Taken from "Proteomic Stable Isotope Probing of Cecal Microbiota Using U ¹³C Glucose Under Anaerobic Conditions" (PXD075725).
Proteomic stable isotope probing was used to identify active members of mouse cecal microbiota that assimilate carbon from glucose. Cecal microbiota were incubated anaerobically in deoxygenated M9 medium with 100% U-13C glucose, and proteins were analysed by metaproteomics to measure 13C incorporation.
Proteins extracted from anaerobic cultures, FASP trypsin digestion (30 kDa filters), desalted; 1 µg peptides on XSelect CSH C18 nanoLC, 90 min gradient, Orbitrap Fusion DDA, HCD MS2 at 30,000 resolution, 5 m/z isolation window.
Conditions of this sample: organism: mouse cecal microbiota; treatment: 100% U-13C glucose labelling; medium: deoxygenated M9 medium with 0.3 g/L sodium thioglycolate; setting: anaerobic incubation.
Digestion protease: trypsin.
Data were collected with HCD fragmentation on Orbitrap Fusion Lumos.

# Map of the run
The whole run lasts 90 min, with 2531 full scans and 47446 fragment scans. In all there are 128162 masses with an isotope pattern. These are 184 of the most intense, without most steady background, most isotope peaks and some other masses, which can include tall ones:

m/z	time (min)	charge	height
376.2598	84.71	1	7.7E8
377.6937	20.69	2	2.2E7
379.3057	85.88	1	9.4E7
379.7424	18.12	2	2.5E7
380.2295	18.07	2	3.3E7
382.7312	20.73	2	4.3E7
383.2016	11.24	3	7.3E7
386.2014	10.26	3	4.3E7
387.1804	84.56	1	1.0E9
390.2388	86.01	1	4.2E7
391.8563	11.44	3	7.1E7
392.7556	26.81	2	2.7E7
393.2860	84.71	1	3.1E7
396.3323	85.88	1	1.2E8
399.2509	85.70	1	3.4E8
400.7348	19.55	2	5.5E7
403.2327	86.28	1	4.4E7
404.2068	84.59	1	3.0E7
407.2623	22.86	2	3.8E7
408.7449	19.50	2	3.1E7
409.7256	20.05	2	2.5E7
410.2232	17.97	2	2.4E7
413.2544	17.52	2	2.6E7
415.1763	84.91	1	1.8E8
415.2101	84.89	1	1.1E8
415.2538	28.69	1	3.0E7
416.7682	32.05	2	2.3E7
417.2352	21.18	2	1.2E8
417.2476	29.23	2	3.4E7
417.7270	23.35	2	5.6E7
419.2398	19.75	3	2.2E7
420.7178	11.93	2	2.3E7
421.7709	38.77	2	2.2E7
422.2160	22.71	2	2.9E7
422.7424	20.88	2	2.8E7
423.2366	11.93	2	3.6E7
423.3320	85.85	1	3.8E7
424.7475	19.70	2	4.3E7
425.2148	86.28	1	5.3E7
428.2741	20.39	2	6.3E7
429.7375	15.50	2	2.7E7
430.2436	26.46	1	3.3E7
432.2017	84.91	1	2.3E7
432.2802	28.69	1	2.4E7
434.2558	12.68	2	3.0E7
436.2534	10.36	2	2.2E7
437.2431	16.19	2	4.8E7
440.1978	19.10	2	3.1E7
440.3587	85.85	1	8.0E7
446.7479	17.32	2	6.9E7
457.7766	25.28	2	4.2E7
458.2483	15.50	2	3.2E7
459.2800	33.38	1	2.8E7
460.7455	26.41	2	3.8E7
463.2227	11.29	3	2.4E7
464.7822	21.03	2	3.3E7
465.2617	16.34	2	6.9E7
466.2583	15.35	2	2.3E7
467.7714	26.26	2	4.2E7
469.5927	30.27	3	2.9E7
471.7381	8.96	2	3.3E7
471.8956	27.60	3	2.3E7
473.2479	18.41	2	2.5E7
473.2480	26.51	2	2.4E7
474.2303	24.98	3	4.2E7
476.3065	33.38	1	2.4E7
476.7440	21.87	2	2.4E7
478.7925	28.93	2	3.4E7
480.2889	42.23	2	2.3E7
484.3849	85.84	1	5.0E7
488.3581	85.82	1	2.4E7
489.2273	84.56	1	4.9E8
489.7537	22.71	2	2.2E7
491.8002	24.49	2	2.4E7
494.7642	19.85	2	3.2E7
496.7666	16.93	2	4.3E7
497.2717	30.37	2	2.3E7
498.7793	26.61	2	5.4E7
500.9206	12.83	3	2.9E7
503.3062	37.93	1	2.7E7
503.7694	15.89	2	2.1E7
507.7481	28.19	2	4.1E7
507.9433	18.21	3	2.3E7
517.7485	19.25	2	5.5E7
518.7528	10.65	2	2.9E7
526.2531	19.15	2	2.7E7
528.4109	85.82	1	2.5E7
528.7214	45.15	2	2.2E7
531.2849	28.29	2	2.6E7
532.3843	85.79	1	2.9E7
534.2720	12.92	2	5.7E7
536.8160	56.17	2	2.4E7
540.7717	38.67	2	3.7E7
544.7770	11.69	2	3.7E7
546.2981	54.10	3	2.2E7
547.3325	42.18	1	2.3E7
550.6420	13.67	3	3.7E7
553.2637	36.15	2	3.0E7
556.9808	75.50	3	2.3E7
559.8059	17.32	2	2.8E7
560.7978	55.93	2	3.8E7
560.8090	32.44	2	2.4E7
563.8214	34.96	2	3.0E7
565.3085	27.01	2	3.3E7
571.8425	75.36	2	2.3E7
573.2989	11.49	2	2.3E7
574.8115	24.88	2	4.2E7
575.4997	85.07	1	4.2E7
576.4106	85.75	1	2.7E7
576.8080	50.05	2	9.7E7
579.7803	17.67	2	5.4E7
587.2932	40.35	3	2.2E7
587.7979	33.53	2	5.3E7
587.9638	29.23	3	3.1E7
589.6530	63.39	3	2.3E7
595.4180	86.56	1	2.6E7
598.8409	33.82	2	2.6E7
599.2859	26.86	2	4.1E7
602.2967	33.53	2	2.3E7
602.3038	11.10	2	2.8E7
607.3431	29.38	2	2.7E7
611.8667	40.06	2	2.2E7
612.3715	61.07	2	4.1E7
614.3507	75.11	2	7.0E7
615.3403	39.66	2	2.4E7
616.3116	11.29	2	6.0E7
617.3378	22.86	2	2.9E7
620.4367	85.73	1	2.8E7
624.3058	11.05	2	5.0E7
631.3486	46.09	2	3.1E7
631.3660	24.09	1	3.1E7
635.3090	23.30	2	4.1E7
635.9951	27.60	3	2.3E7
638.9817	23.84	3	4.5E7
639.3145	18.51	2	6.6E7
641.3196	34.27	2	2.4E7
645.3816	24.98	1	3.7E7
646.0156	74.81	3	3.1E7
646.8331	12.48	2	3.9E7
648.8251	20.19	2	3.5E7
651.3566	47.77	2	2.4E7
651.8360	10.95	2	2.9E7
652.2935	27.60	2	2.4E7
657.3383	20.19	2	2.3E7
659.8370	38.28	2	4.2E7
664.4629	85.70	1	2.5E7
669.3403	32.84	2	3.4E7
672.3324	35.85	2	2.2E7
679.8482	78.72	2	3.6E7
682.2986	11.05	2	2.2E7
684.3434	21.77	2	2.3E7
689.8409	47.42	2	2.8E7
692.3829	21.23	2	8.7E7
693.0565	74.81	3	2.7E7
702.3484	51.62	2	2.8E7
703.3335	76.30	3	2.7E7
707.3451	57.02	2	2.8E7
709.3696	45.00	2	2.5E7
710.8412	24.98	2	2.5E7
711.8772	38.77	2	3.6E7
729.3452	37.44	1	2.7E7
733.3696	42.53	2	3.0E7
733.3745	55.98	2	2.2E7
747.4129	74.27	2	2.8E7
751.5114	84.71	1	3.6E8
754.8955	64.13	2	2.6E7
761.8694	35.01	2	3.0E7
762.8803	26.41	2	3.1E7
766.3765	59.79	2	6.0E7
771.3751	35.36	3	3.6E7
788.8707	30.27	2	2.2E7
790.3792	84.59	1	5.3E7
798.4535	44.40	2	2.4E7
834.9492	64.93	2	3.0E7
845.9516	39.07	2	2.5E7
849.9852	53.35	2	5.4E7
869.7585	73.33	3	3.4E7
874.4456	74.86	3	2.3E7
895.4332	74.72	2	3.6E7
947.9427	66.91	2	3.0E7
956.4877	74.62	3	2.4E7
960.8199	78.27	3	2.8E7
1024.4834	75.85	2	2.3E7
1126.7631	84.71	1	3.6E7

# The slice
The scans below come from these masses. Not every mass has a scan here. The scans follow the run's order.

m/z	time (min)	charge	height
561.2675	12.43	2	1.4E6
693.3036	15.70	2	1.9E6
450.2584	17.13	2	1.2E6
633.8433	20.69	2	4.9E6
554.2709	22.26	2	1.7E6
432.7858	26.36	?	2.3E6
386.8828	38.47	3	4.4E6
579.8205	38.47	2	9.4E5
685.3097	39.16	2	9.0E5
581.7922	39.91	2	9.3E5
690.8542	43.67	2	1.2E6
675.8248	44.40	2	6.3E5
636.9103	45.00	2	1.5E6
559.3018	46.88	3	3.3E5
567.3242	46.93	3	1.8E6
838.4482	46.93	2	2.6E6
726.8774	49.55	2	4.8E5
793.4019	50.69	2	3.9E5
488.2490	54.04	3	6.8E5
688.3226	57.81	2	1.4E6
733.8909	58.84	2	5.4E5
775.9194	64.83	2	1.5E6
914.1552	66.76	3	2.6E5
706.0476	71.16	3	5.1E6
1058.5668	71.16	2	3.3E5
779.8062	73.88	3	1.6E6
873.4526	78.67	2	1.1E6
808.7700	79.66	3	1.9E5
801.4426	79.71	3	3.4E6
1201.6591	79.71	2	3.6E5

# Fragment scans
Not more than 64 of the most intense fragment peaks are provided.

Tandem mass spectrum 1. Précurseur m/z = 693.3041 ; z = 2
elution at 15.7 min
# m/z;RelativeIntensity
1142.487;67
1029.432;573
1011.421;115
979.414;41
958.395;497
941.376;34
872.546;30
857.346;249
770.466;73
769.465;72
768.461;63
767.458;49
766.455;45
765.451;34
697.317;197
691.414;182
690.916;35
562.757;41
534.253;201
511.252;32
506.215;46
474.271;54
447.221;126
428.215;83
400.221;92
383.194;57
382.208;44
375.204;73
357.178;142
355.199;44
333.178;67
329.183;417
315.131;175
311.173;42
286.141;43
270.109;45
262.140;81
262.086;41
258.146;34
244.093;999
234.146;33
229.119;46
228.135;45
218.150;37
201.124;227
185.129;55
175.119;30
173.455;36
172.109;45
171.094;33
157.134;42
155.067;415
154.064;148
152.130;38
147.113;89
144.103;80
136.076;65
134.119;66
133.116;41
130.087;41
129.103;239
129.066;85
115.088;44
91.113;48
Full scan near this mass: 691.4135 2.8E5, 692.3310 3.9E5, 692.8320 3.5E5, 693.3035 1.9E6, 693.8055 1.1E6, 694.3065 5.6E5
Interpretation: AGDIATC(+57.02)YSNADK (very high, 99%)
Matched peaks:
129.066: b2
129.103: y1-H2O
130.087: y1-NH3
136.076: imm(Y)
147.113: y1
157.134: internal-IA-CO
185.129: internal-IA
201.124: internal-DI-CO
229.119: internal-DI
244.093: b3
262.086: internal-TC(+57.02)
262.140: y2
286.141: internal-GDI
329.183: a4
333.178: y3
357.178: b4
400.221: a5
428.215: b5
447.221: y4
506.215: y9-H2O²⁺
511.252: b6-H2O
534.253: y5
562.757: y10-H2O²⁺
697.317: y6
857.346: y7
941.376: y8-NH3
958.395: y8
1011.421: y9-H2O
1029.432: y9

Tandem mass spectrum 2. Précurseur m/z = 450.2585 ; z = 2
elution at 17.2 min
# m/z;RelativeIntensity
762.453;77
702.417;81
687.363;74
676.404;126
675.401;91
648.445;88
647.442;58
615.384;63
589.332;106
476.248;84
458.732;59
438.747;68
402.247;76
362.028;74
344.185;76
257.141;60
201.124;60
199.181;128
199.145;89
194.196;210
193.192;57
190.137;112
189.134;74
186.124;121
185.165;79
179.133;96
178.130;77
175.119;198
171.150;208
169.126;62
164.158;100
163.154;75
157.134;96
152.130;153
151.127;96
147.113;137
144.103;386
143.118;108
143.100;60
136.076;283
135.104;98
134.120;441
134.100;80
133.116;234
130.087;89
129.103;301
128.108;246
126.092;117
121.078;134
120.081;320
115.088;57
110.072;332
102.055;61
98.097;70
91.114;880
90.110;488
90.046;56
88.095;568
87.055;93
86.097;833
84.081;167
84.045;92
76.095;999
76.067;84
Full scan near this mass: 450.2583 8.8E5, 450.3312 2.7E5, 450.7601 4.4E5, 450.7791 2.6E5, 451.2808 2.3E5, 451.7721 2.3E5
Interpretation: HFEVIVR (high, 90%)
Matched peaks:
84.045: imm(E-H2O)
86.097: imm(L/I)
102.055: imm(E)
110.072: imm(H)
120.081: imm(F)
175.119: y1
257.141: a2
615.384: y5
762.453: y6

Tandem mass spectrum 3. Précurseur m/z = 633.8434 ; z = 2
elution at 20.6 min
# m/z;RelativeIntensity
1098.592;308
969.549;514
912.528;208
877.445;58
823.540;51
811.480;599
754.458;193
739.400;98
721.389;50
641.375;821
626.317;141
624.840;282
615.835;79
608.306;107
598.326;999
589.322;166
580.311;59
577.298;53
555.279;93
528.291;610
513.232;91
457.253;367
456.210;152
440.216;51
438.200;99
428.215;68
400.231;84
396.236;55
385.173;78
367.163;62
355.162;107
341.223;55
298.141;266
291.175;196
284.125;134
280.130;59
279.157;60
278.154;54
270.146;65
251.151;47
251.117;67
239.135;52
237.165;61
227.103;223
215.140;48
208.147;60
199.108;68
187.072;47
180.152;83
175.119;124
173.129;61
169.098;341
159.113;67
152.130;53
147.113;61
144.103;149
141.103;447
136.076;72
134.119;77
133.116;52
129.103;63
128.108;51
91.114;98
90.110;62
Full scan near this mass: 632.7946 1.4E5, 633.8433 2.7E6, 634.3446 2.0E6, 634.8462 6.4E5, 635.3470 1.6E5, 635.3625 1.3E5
Interpretation: APEGTGIIAGGPAR (very high, 99%)
Matched peaks:
141.103: a2
169.098: b2
175.119: y1
187.072: internal-EG
199.108: internal-PE-CO
227.103: internal-PE
270.146: a3
280.130: b3-H2O
284.125: internal-PEG
298.141: b3
355.162: b4
385.173: internal-PEGT
400.231: y4
428.215: a5
438.200: b5-H2O
456.210: b5
457.253: y5
513.232: b6
528.291: y6
555.279: internal-PEGTGI
589.322: y13-H2O²⁺
598.326: y13²⁺
608.306: b7-H2O
624.840: p-H2O²⁺
626.317: b7
641.375: y7
721.389: b8-H2O
739.400: b8
754.458: y8
811.480: y9
912.528: y10
969.549: y11
1098.592: y12

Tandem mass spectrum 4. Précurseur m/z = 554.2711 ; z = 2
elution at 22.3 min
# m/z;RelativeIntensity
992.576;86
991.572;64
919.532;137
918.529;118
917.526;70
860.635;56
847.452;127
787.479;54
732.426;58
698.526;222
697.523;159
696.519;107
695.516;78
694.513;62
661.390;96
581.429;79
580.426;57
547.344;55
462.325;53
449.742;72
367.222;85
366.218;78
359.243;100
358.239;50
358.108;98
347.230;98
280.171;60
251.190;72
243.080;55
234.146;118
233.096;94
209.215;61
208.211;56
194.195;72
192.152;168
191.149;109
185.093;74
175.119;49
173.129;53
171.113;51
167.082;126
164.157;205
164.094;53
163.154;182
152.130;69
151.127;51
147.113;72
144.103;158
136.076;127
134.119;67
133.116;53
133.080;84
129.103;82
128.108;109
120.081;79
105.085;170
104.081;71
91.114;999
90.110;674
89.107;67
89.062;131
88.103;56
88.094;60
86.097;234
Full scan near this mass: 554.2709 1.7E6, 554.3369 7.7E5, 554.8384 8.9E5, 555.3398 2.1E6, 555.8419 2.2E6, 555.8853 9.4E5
Interpretation: EMDANTVLSK (high, 90%)
Matched peaks:
86.097: imm(L/I)
129.103: y1-H2O
147.113: y1
233.096: a2
234.146: y2
243.080: b2-H2O
347.230: y3
358.108: b3-H2O
547.344: y5
661.390: y6
732.426: y7
847.452: y8

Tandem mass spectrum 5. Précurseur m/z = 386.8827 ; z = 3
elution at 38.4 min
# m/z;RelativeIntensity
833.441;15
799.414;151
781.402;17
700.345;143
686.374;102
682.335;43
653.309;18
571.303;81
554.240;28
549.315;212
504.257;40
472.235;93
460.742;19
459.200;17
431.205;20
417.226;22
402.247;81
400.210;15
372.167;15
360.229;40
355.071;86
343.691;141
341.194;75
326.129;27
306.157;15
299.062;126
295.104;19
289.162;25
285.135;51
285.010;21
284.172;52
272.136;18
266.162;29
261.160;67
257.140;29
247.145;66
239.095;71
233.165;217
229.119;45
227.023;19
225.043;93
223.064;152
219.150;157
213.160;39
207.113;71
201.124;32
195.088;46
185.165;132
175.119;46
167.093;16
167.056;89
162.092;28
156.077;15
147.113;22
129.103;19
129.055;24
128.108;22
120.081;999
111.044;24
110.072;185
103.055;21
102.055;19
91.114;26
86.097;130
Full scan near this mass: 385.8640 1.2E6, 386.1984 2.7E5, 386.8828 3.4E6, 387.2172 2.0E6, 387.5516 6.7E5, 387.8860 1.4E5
Interpretation: VFIVEVMGHK (very high, 99%)
Matched peaks:
86.097: imm(L/I)
102.055: imm(E)
110.072: imm(H)
120.081: imm(F)
129.103: y1-H2O
147.113: y1
167.093: internal-GH-CO
185.165: internal-IV-CO
195.088: internal-GH
201.124: internal-VE-CO
213.160: internal-IV
219.150: a2
229.119: internal-VE
233.165: internal-FI-CO
247.145: b2
261.160: internal-FI
266.162: y2-H2O
284.172: y2
326.129: internal-MGH
341.194: y3
360.229: b3
400.210: y7²⁺
472.235: y4
571.303: y5
682.335: y6-H2O
700.345: y6
781.402: y7-H2O
799.414: y7
Likely co-fragmented peptide: FSSFHFLNR [z=3] - y1 175.119, y2 289.162, y3 402.247, y4 549.315, y5 686.374, y6 833.441

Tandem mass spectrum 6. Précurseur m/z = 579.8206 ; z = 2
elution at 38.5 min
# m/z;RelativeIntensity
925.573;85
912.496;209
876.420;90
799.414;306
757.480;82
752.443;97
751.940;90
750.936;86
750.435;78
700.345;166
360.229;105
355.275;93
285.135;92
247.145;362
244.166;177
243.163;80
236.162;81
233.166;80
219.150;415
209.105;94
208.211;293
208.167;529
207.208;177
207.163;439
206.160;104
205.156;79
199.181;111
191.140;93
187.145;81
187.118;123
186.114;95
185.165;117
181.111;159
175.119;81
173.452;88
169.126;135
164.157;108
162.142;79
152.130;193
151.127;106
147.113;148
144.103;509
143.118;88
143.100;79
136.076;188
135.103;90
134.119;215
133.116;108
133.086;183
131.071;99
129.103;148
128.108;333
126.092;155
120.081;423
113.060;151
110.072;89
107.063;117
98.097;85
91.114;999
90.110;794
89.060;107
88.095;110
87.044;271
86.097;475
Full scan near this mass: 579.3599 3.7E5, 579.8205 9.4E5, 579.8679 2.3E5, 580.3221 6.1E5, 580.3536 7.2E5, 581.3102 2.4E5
Same neutral mass as scan 5, in a different charge state and at about the same time. Shared peaks include scan 5's b2, b3, y1, y6 and y7.
Interpretation: VFIVEVMGHK (high, 90%)
Matched peaks:
86.097: imm(L/I)
110.072: imm(H)
120.081: imm(F)
129.103: y1-H2O
147.113: y1
219.150: a2
247.145: b2
360.229: b3
700.345: y6
799.414: y7
912.496: y8

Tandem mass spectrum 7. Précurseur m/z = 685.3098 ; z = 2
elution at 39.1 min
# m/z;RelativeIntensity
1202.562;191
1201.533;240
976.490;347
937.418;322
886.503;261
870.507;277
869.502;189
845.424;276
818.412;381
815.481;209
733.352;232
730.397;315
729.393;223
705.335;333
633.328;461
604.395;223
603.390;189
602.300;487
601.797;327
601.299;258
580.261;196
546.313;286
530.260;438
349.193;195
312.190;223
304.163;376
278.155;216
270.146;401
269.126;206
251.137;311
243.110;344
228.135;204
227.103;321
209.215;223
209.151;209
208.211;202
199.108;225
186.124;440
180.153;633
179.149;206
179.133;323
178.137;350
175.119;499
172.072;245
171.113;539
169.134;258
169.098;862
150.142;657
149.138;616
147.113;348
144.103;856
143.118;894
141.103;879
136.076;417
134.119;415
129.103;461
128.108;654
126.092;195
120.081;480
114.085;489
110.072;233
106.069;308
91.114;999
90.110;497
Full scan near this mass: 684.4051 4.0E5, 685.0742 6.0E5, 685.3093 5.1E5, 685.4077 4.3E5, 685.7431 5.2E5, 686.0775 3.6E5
Interpretation: PATYDEIC(+57.02)AAMK (high, 90%)
Matched peaks:
129.103: y1-H2O
136.076: imm(Y)
141.103: a2
147.113: y1
169.098: b2
270.146: b3
278.155: y2
349.193: y3
580.261: y5
937.418: y8
1201.533: y10

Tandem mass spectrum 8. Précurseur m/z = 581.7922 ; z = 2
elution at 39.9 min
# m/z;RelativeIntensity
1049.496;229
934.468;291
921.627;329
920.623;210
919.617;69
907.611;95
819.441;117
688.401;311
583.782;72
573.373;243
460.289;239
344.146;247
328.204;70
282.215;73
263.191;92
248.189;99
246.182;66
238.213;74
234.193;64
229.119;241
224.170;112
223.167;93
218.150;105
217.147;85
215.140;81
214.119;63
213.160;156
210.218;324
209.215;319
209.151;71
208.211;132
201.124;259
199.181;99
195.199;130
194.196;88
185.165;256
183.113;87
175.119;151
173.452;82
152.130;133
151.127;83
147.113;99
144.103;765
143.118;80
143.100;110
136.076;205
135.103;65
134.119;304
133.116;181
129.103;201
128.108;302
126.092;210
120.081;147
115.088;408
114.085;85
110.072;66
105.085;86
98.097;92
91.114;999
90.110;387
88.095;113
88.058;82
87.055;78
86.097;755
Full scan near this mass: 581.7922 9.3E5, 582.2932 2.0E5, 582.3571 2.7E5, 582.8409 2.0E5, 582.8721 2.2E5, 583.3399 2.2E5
Interpretation: IDDMDISVVR (very high, 99%)
Matched peaks:
86.097: imm(L/I)
175.119: y1
201.124: a2
229.119: b2
344.146: b3
460.289: y4
573.373: y5
688.401: y6
819.441: y7
934.468: y8
1049.496: y9

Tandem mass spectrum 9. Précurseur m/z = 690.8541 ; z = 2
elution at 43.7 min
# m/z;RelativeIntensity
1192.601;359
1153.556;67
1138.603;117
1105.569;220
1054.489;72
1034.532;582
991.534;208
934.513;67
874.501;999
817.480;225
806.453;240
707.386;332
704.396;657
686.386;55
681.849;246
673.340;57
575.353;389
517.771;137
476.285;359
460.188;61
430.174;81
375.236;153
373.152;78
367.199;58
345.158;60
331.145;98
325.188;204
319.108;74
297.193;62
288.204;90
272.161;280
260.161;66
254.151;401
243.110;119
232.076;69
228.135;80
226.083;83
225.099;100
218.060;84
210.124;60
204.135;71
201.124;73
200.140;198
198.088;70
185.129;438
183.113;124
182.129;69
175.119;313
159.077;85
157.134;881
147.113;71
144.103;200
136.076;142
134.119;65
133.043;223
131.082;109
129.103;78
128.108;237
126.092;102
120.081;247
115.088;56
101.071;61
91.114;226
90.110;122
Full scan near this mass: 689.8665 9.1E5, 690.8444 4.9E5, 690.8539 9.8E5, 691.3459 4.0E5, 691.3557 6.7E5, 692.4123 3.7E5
Interpretation: QNFGQVSNAFIR (very high, 99%)
Matched peaks:
101.071: a1
120.081: imm(F)
175.119: y1
225.099: b2-H2O
226.083: b2-NH3
243.110: b2
288.204: y2
373.152: b3-NH3
430.174: b4-NH3
681.849: p-H2O²⁺
707.386: y6
806.453: y7
934.513: y8
991.534: y9
1138.603: y10

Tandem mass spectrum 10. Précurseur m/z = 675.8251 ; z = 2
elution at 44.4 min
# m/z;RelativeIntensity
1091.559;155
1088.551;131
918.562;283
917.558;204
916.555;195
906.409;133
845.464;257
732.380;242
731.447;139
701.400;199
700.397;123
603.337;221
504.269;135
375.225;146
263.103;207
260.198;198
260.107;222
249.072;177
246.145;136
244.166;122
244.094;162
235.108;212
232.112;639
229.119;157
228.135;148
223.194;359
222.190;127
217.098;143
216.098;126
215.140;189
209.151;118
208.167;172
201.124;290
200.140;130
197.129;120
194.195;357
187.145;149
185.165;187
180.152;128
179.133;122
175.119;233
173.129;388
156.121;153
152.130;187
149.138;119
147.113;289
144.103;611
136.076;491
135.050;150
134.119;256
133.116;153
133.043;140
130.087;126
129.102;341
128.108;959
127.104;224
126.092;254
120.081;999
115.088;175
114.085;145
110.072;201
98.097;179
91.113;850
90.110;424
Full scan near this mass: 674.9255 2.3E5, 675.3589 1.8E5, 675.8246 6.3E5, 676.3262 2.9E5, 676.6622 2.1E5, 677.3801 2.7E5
Interpretation: FDNELEVEDLK (very high, 99%)
Matched peaks:
120.081: imm(F)
129.102: y1-H2O
130.087: y1-NH3
147.113: y1
235.108: a2
260.198: y2
263.103: b2
375.225: y3
504.269: y4
603.337: y5
732.380: y6
845.464: y7
1088.551: y9

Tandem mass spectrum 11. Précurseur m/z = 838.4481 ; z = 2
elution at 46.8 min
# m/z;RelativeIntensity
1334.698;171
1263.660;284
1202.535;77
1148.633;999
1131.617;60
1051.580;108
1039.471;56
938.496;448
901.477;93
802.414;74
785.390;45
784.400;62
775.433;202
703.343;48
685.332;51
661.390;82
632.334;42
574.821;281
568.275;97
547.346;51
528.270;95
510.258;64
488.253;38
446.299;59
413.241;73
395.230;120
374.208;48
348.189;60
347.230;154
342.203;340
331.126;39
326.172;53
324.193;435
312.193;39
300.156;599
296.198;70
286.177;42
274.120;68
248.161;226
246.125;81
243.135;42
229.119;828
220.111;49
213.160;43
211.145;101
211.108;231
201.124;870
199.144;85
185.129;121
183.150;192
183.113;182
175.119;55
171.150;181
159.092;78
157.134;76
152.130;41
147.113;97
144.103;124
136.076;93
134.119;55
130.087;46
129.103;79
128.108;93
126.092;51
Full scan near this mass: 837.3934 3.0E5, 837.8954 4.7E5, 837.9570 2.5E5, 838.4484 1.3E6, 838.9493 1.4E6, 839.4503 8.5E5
Interpretation: EVLADPIYNNTVVTK (very high, 99%)
Matched peaks:
129.103: y1-H2O
130.087: y1-NH3
136.076: imm(Y)
147.113: y1
157.134: internal-LA-CO
183.150: internal-PI-CO
185.129: internal-LA
201.124: a2
211.108: b2-H2O
211.145: internal-PI
213.160: internal-VL
229.119: b2
248.161: y2
300.156: internal-LAD
324.193: b3-H2O
326.172: internal-DPI
342.203: b3
347.230: y3
374.208: internal-PIY
395.230: b4-H2O
413.241: b4
446.299: y4
488.253: internal-PIYN
510.258: b5-H2O
528.270: b5
547.346: y5
574.821: y10²⁺
632.334: y11²⁺
661.390: y6
703.343: internal-PIYNNT
775.433: y7
901.477: b8
938.496: y8
1051.580: y9
1131.617: y10-NH3
1148.633: y10
1263.660: y11
1334.698: y12
Likely co-fragmented peptide: VVSWYDNEIGYSNK [z=2] - b2 199.144, b3 286.177, y3 348.189, y5 568.275, y9 1039.471, y10 1202.535

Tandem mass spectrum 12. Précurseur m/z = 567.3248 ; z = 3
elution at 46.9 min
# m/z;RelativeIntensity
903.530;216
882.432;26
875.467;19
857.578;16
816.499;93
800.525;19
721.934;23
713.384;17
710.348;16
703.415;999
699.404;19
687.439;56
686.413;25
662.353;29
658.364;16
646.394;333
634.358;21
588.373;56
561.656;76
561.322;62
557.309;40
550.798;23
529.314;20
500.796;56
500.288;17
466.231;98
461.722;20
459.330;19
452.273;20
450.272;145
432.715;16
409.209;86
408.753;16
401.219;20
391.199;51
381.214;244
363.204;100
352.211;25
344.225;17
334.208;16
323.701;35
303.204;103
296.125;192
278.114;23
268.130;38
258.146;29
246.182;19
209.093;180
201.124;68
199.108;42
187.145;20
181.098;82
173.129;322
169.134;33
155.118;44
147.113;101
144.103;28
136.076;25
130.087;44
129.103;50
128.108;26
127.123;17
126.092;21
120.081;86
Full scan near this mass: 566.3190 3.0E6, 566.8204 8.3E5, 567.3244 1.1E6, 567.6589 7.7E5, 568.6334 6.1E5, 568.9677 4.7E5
Interpretation: unknown

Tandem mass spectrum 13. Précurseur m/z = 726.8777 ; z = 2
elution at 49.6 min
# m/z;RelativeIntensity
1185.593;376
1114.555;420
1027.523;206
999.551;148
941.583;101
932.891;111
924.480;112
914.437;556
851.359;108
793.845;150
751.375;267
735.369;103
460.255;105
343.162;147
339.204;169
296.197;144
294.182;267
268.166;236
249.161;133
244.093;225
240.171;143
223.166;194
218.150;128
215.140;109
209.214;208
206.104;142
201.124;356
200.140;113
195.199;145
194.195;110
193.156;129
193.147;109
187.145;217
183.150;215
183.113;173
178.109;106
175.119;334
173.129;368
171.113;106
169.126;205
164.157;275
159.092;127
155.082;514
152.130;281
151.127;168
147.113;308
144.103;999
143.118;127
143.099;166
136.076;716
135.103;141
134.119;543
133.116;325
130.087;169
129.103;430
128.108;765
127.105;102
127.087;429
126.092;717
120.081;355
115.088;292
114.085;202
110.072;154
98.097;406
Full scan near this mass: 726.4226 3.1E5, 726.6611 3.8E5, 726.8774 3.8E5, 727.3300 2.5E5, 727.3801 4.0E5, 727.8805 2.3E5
Interpretation: unknown

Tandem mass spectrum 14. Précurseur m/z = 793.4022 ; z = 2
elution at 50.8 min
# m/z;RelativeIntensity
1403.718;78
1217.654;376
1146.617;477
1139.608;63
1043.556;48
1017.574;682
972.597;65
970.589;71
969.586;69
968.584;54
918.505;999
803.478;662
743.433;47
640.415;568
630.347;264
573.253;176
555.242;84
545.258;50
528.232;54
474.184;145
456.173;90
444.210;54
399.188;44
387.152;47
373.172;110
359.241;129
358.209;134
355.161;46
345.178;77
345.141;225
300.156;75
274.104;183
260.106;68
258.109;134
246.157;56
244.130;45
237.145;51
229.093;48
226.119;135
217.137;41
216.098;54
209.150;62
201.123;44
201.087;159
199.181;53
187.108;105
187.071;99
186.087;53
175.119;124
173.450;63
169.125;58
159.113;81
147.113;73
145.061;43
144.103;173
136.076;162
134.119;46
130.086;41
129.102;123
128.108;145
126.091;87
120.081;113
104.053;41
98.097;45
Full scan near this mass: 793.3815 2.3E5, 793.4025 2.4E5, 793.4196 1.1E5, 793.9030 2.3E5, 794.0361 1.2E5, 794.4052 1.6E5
Interpretation: NNNTVNWIPESIGK (high, 90%)
Matched peaks:
129.102: y1-H2O
130.086: y1-NH3
147.113: y1
187.108: y2-NH3
229.093: b2
630.347: y6
743.433: y7
1043.556: y9

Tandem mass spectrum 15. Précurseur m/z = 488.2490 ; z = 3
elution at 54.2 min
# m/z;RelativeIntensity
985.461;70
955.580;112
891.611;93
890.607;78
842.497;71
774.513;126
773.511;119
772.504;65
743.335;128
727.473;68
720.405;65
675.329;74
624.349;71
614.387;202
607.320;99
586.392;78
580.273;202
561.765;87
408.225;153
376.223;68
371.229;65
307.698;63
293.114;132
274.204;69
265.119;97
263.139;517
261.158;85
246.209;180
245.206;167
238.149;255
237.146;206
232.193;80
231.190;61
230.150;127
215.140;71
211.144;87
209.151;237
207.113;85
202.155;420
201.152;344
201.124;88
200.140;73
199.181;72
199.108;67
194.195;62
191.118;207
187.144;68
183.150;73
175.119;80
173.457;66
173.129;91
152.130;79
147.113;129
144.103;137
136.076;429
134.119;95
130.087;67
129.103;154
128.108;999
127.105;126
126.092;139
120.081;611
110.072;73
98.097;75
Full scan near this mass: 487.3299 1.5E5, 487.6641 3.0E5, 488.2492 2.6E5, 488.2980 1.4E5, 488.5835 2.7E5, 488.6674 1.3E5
Interpretation: LNLHEIYGDFGGK (very high, 99%)
Matched peaks:
110.072: imm(H)
120.081: imm(F)
129.103: y1-H2O
130.087: y1-NH3
136.076: imm(Y)
147.113: y1
200.140: a2
261.158: y3
408.225: y4
561.765: y10²⁺
580.273: y6
607.320: b5
675.329: y12²⁺
720.405: b6
743.335: y7
985.461: y9

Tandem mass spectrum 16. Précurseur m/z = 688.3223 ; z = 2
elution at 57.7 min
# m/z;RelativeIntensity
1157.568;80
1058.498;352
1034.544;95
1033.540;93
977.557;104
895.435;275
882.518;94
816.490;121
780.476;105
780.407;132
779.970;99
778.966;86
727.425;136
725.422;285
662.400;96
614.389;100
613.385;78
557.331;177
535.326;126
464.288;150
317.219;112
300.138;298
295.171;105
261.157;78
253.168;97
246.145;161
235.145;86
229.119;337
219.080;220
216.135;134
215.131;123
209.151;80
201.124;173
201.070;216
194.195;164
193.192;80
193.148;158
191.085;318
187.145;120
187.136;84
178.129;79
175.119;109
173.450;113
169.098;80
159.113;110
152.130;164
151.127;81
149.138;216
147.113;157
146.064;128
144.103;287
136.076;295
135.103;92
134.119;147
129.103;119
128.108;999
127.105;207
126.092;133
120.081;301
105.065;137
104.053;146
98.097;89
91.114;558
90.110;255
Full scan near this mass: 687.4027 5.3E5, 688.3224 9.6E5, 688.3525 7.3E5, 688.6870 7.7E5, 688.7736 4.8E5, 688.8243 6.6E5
Interpretation: MSVYDNMAFGLK (very high, 99%)
Matched peaks:
104.053: imm(M)
120.081: imm(F)
129.103: y1-H2O
136.076: imm(Y)
147.113: y1
191.085: a2
201.070: b2-H2O
219.080: b2
300.138: b3-H2O
317.219: y3
464.288: y4
535.326: y5
780.407: y7
895.435: y8
1058.498: y9
1157.568: y10

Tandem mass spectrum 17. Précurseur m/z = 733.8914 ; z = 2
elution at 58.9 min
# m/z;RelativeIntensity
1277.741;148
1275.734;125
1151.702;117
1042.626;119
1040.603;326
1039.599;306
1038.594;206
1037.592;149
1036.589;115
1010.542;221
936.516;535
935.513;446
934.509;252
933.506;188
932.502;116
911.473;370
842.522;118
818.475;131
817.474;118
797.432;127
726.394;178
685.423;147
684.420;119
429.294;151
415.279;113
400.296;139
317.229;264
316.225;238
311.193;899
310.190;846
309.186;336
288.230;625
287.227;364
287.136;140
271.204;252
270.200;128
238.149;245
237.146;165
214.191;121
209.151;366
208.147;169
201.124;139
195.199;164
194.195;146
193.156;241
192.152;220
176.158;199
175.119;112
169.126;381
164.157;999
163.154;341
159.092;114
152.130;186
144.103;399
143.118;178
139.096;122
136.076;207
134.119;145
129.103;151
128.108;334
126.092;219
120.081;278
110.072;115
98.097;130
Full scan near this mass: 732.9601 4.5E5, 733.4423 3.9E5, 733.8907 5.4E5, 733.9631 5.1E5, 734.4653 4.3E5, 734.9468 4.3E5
Interpretation: AVTNAVNAGLAYFR (high, 90%)
Matched peaks:
120.081: imm(F)
136.076: imm(Y)
143.118: a2
175.119: y1
726.394: y6
797.432: y7
911.473: y8
1010.542: y9

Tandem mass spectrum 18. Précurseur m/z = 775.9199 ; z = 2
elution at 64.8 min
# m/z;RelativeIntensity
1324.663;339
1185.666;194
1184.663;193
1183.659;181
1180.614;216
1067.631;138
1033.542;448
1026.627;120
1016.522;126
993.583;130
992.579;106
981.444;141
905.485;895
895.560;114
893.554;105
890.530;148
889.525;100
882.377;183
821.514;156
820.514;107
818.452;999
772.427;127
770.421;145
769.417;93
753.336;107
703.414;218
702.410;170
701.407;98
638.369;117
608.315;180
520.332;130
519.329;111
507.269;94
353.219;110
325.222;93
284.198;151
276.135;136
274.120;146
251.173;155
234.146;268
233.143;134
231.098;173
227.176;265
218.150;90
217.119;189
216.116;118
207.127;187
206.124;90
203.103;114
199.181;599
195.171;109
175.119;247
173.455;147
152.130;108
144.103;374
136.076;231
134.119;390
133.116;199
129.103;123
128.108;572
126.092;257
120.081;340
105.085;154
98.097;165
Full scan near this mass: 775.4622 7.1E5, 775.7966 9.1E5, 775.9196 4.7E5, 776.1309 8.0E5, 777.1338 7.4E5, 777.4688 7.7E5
Interpretation: LLGSFQSPITNFAR (very high, 99%)
Matched peaks:
120.081: imm(F)
175.119: y1
199.181: a2
227.176: b2
284.198: b3
353.219: b4-H2O
507.269: y4
608.315: y5
818.452: y7
905.485: y8
1016.522: y9-NH3
1033.542: y9
1180.614: y10
1324.663: y12

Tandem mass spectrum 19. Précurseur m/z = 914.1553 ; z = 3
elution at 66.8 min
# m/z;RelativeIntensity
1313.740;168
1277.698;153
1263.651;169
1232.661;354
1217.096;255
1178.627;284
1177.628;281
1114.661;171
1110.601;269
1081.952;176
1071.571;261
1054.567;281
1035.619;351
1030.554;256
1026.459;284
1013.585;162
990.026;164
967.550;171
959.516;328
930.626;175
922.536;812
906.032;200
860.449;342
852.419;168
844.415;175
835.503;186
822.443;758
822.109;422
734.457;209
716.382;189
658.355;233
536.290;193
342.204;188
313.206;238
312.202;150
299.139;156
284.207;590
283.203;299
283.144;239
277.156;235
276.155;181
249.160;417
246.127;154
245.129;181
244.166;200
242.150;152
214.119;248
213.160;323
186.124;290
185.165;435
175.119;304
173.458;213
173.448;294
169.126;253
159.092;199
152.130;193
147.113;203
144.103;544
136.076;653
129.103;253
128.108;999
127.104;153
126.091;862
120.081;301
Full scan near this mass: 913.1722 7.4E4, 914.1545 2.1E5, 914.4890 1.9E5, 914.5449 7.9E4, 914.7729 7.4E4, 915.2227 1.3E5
Interpretation: IVEFEEKPMVAQSNTISTGIYIIR via the M+2 peak (high, 85%)
Matched peaks:
120.081: imm(F)
136.076: imm(Y)
175.119: y1
185.165: a2
213.160: b2
342.204: b3
734.457: y6
835.503: y7
852.419: b15²⁺
922.536: y8
1035.619: y9
1263.651: y22²⁺

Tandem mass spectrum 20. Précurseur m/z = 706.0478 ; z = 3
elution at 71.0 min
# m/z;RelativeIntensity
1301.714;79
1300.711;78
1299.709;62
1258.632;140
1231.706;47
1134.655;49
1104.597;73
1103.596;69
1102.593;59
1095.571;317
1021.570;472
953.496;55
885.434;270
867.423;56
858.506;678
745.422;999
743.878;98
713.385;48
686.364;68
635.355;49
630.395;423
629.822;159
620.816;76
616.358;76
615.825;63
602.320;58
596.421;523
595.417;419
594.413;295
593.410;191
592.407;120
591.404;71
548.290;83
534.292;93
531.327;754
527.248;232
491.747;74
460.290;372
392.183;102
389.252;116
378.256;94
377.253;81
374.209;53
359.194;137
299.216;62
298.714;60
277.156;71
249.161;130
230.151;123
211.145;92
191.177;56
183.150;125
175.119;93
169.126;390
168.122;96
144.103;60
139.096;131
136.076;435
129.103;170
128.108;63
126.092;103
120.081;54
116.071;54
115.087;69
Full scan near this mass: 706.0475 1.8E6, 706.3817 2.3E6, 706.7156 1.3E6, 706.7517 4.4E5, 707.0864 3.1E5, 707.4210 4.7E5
Interpretation: TKEPGSLGDPLYLDVAATLR (very high, 99%)
Matched peaks:
136.076: imm(Y)
175.119: y1
183.150: internal-PL-CO
211.145: internal-PL
230.151: b2
249.161: internal-LY-CO
277.156: internal-LY
359.194: b3
374.209: internal-PLY
389.252: y3
392.183: internal-YLD
460.290: y4
491.747: b10²⁺
527.248: internal-PGSLGD
531.327: y5
548.290: b11²⁺
602.320: internal-PLYLD
616.358: y11²⁺
620.816: b12-H2O²⁺
629.822: b12²⁺
630.395: y6
686.364: b13²⁺
713.385: b7
743.878: b14²⁺
745.422: y7
858.506: y8
867.423: b9-H2O
885.434: b9
1021.570: y9
1095.571: b11
1134.655: y10
1231.706: y11
1258.632: b12

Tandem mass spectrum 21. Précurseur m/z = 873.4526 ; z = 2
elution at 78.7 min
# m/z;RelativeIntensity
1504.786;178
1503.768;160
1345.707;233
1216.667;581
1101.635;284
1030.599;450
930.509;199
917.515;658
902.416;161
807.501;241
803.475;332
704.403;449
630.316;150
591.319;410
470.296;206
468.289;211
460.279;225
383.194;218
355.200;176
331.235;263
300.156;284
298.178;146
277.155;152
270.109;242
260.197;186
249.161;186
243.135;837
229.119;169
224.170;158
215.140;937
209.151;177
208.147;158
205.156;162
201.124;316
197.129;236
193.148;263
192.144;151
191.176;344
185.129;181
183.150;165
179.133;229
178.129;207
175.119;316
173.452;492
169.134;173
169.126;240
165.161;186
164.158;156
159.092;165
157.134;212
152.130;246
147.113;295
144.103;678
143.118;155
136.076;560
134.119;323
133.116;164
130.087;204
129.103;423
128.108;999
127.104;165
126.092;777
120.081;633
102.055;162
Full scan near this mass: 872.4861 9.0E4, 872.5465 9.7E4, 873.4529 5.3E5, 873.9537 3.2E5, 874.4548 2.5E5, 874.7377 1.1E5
Interpretation: LEGTEDALNVIMEAIK (very high, 99%)
Matched peaks:
102.055: imm(E)
129.103: y1-H2O
130.087: y1-NH3
147.113: y1
215.140: a2
243.135: b2
260.197: y2
300.156: b3
331.235: y3
383.194: b4-H2O
460.279: y4
591.319: y5
704.403: y6
803.475: y7
917.515: y8
1030.599: y9
1101.635: y10
1216.667: y11
1345.707: y12
1503.768: y14

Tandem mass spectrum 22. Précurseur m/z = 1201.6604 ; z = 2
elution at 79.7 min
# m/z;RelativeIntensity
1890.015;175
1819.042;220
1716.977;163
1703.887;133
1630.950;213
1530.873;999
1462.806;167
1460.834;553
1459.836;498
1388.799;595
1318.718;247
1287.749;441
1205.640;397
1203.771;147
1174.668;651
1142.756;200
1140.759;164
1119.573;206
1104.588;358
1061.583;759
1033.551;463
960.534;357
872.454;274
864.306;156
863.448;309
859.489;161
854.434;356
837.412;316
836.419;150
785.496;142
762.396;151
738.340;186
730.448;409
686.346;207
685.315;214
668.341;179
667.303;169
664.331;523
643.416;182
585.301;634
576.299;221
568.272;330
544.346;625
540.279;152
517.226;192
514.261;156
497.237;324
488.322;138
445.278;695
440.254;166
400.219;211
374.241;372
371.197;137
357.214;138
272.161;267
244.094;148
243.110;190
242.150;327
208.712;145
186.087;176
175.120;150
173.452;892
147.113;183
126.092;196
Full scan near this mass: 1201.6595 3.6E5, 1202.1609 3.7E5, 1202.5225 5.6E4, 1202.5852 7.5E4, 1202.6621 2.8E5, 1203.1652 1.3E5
Interpretation: SALQNATSVAATLLTTESVVANIK (very high, 99%)
Matched peaks:
147.113: y1
186.087: internal-NA
242.150: internal-LQ
243.110: internal-QN
272.161: b3
357.214: y3-NH3
374.241: y3
400.219: b4
445.278: y4
497.237: b5-NH3
514.261: b5
544.346: y5
568.272: b6-NH3
585.301: b6
643.416: y6
668.341: b7-H2O
686.346: b7
730.448: y7
854.434: b9-H2O
859.489: y8
872.454: b9
960.534: y9
1061.583: y10
1174.668: y11
1287.749: y12
1388.799: y13
1459.836: y14
1460.834: y14 isotope
1530.873: y15
1716.977: y17

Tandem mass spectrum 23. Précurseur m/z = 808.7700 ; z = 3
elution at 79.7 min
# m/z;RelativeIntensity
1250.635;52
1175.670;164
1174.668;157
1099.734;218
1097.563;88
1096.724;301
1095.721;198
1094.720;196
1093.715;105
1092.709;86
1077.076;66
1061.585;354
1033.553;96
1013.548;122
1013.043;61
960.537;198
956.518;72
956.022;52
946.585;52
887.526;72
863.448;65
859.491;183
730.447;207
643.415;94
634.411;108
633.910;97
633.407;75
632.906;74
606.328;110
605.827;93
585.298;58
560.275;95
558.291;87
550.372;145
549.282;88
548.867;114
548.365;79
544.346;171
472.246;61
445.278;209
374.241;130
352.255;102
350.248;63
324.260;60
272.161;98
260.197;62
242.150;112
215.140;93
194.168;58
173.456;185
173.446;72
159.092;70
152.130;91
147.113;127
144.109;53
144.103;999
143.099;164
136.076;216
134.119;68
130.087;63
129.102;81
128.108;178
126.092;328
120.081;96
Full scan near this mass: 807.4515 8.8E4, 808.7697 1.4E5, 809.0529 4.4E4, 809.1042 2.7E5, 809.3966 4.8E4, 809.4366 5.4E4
Interpretation: unknown

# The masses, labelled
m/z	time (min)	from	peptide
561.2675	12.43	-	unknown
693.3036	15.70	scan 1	AGDIATC(+57.02)YSNADK
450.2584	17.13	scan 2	HFEVIVR
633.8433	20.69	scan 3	APEGTGIIAGGPAR
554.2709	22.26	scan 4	EMDANTVLSK
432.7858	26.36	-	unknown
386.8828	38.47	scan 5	VFIVEVMGHK
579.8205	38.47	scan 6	VFIVEVMGHK
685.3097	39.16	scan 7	PATYDEIC(+57.02)AAMK
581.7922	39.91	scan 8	IDDMDISVVR
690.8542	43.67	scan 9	QNFGQVSNAFIR
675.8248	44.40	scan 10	FDNELEVEDLK
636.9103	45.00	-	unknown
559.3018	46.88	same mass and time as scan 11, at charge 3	EVLADPIYNNTVVTK
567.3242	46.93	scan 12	unknown
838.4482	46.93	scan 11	EVLADPIYNNTVVTK
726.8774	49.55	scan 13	unknown
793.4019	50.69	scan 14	NNNTVNWIPESIGK
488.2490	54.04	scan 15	LNLHEIYGDFGGK
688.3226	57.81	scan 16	MSVYDNMAFGLK
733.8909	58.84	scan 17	AVTNAVNAGLAYFR
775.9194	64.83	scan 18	LLGSFQSPITNFAR
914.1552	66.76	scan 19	IVEFEEKPMVAQSNTISTGIYIIR via the M+2 peak
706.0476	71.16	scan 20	TKEPGSLGDPLYLDVAATLR
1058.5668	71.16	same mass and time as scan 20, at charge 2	TKEPGSLGDPLYLDVAATLR
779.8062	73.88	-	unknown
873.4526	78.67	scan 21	LEGTEDALNVIMEAIK
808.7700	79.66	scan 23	unknown
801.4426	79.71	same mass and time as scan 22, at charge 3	SALQNATSVAATLLTTESVVANIK
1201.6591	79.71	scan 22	SALQNATSVAATLLTTESVVANIK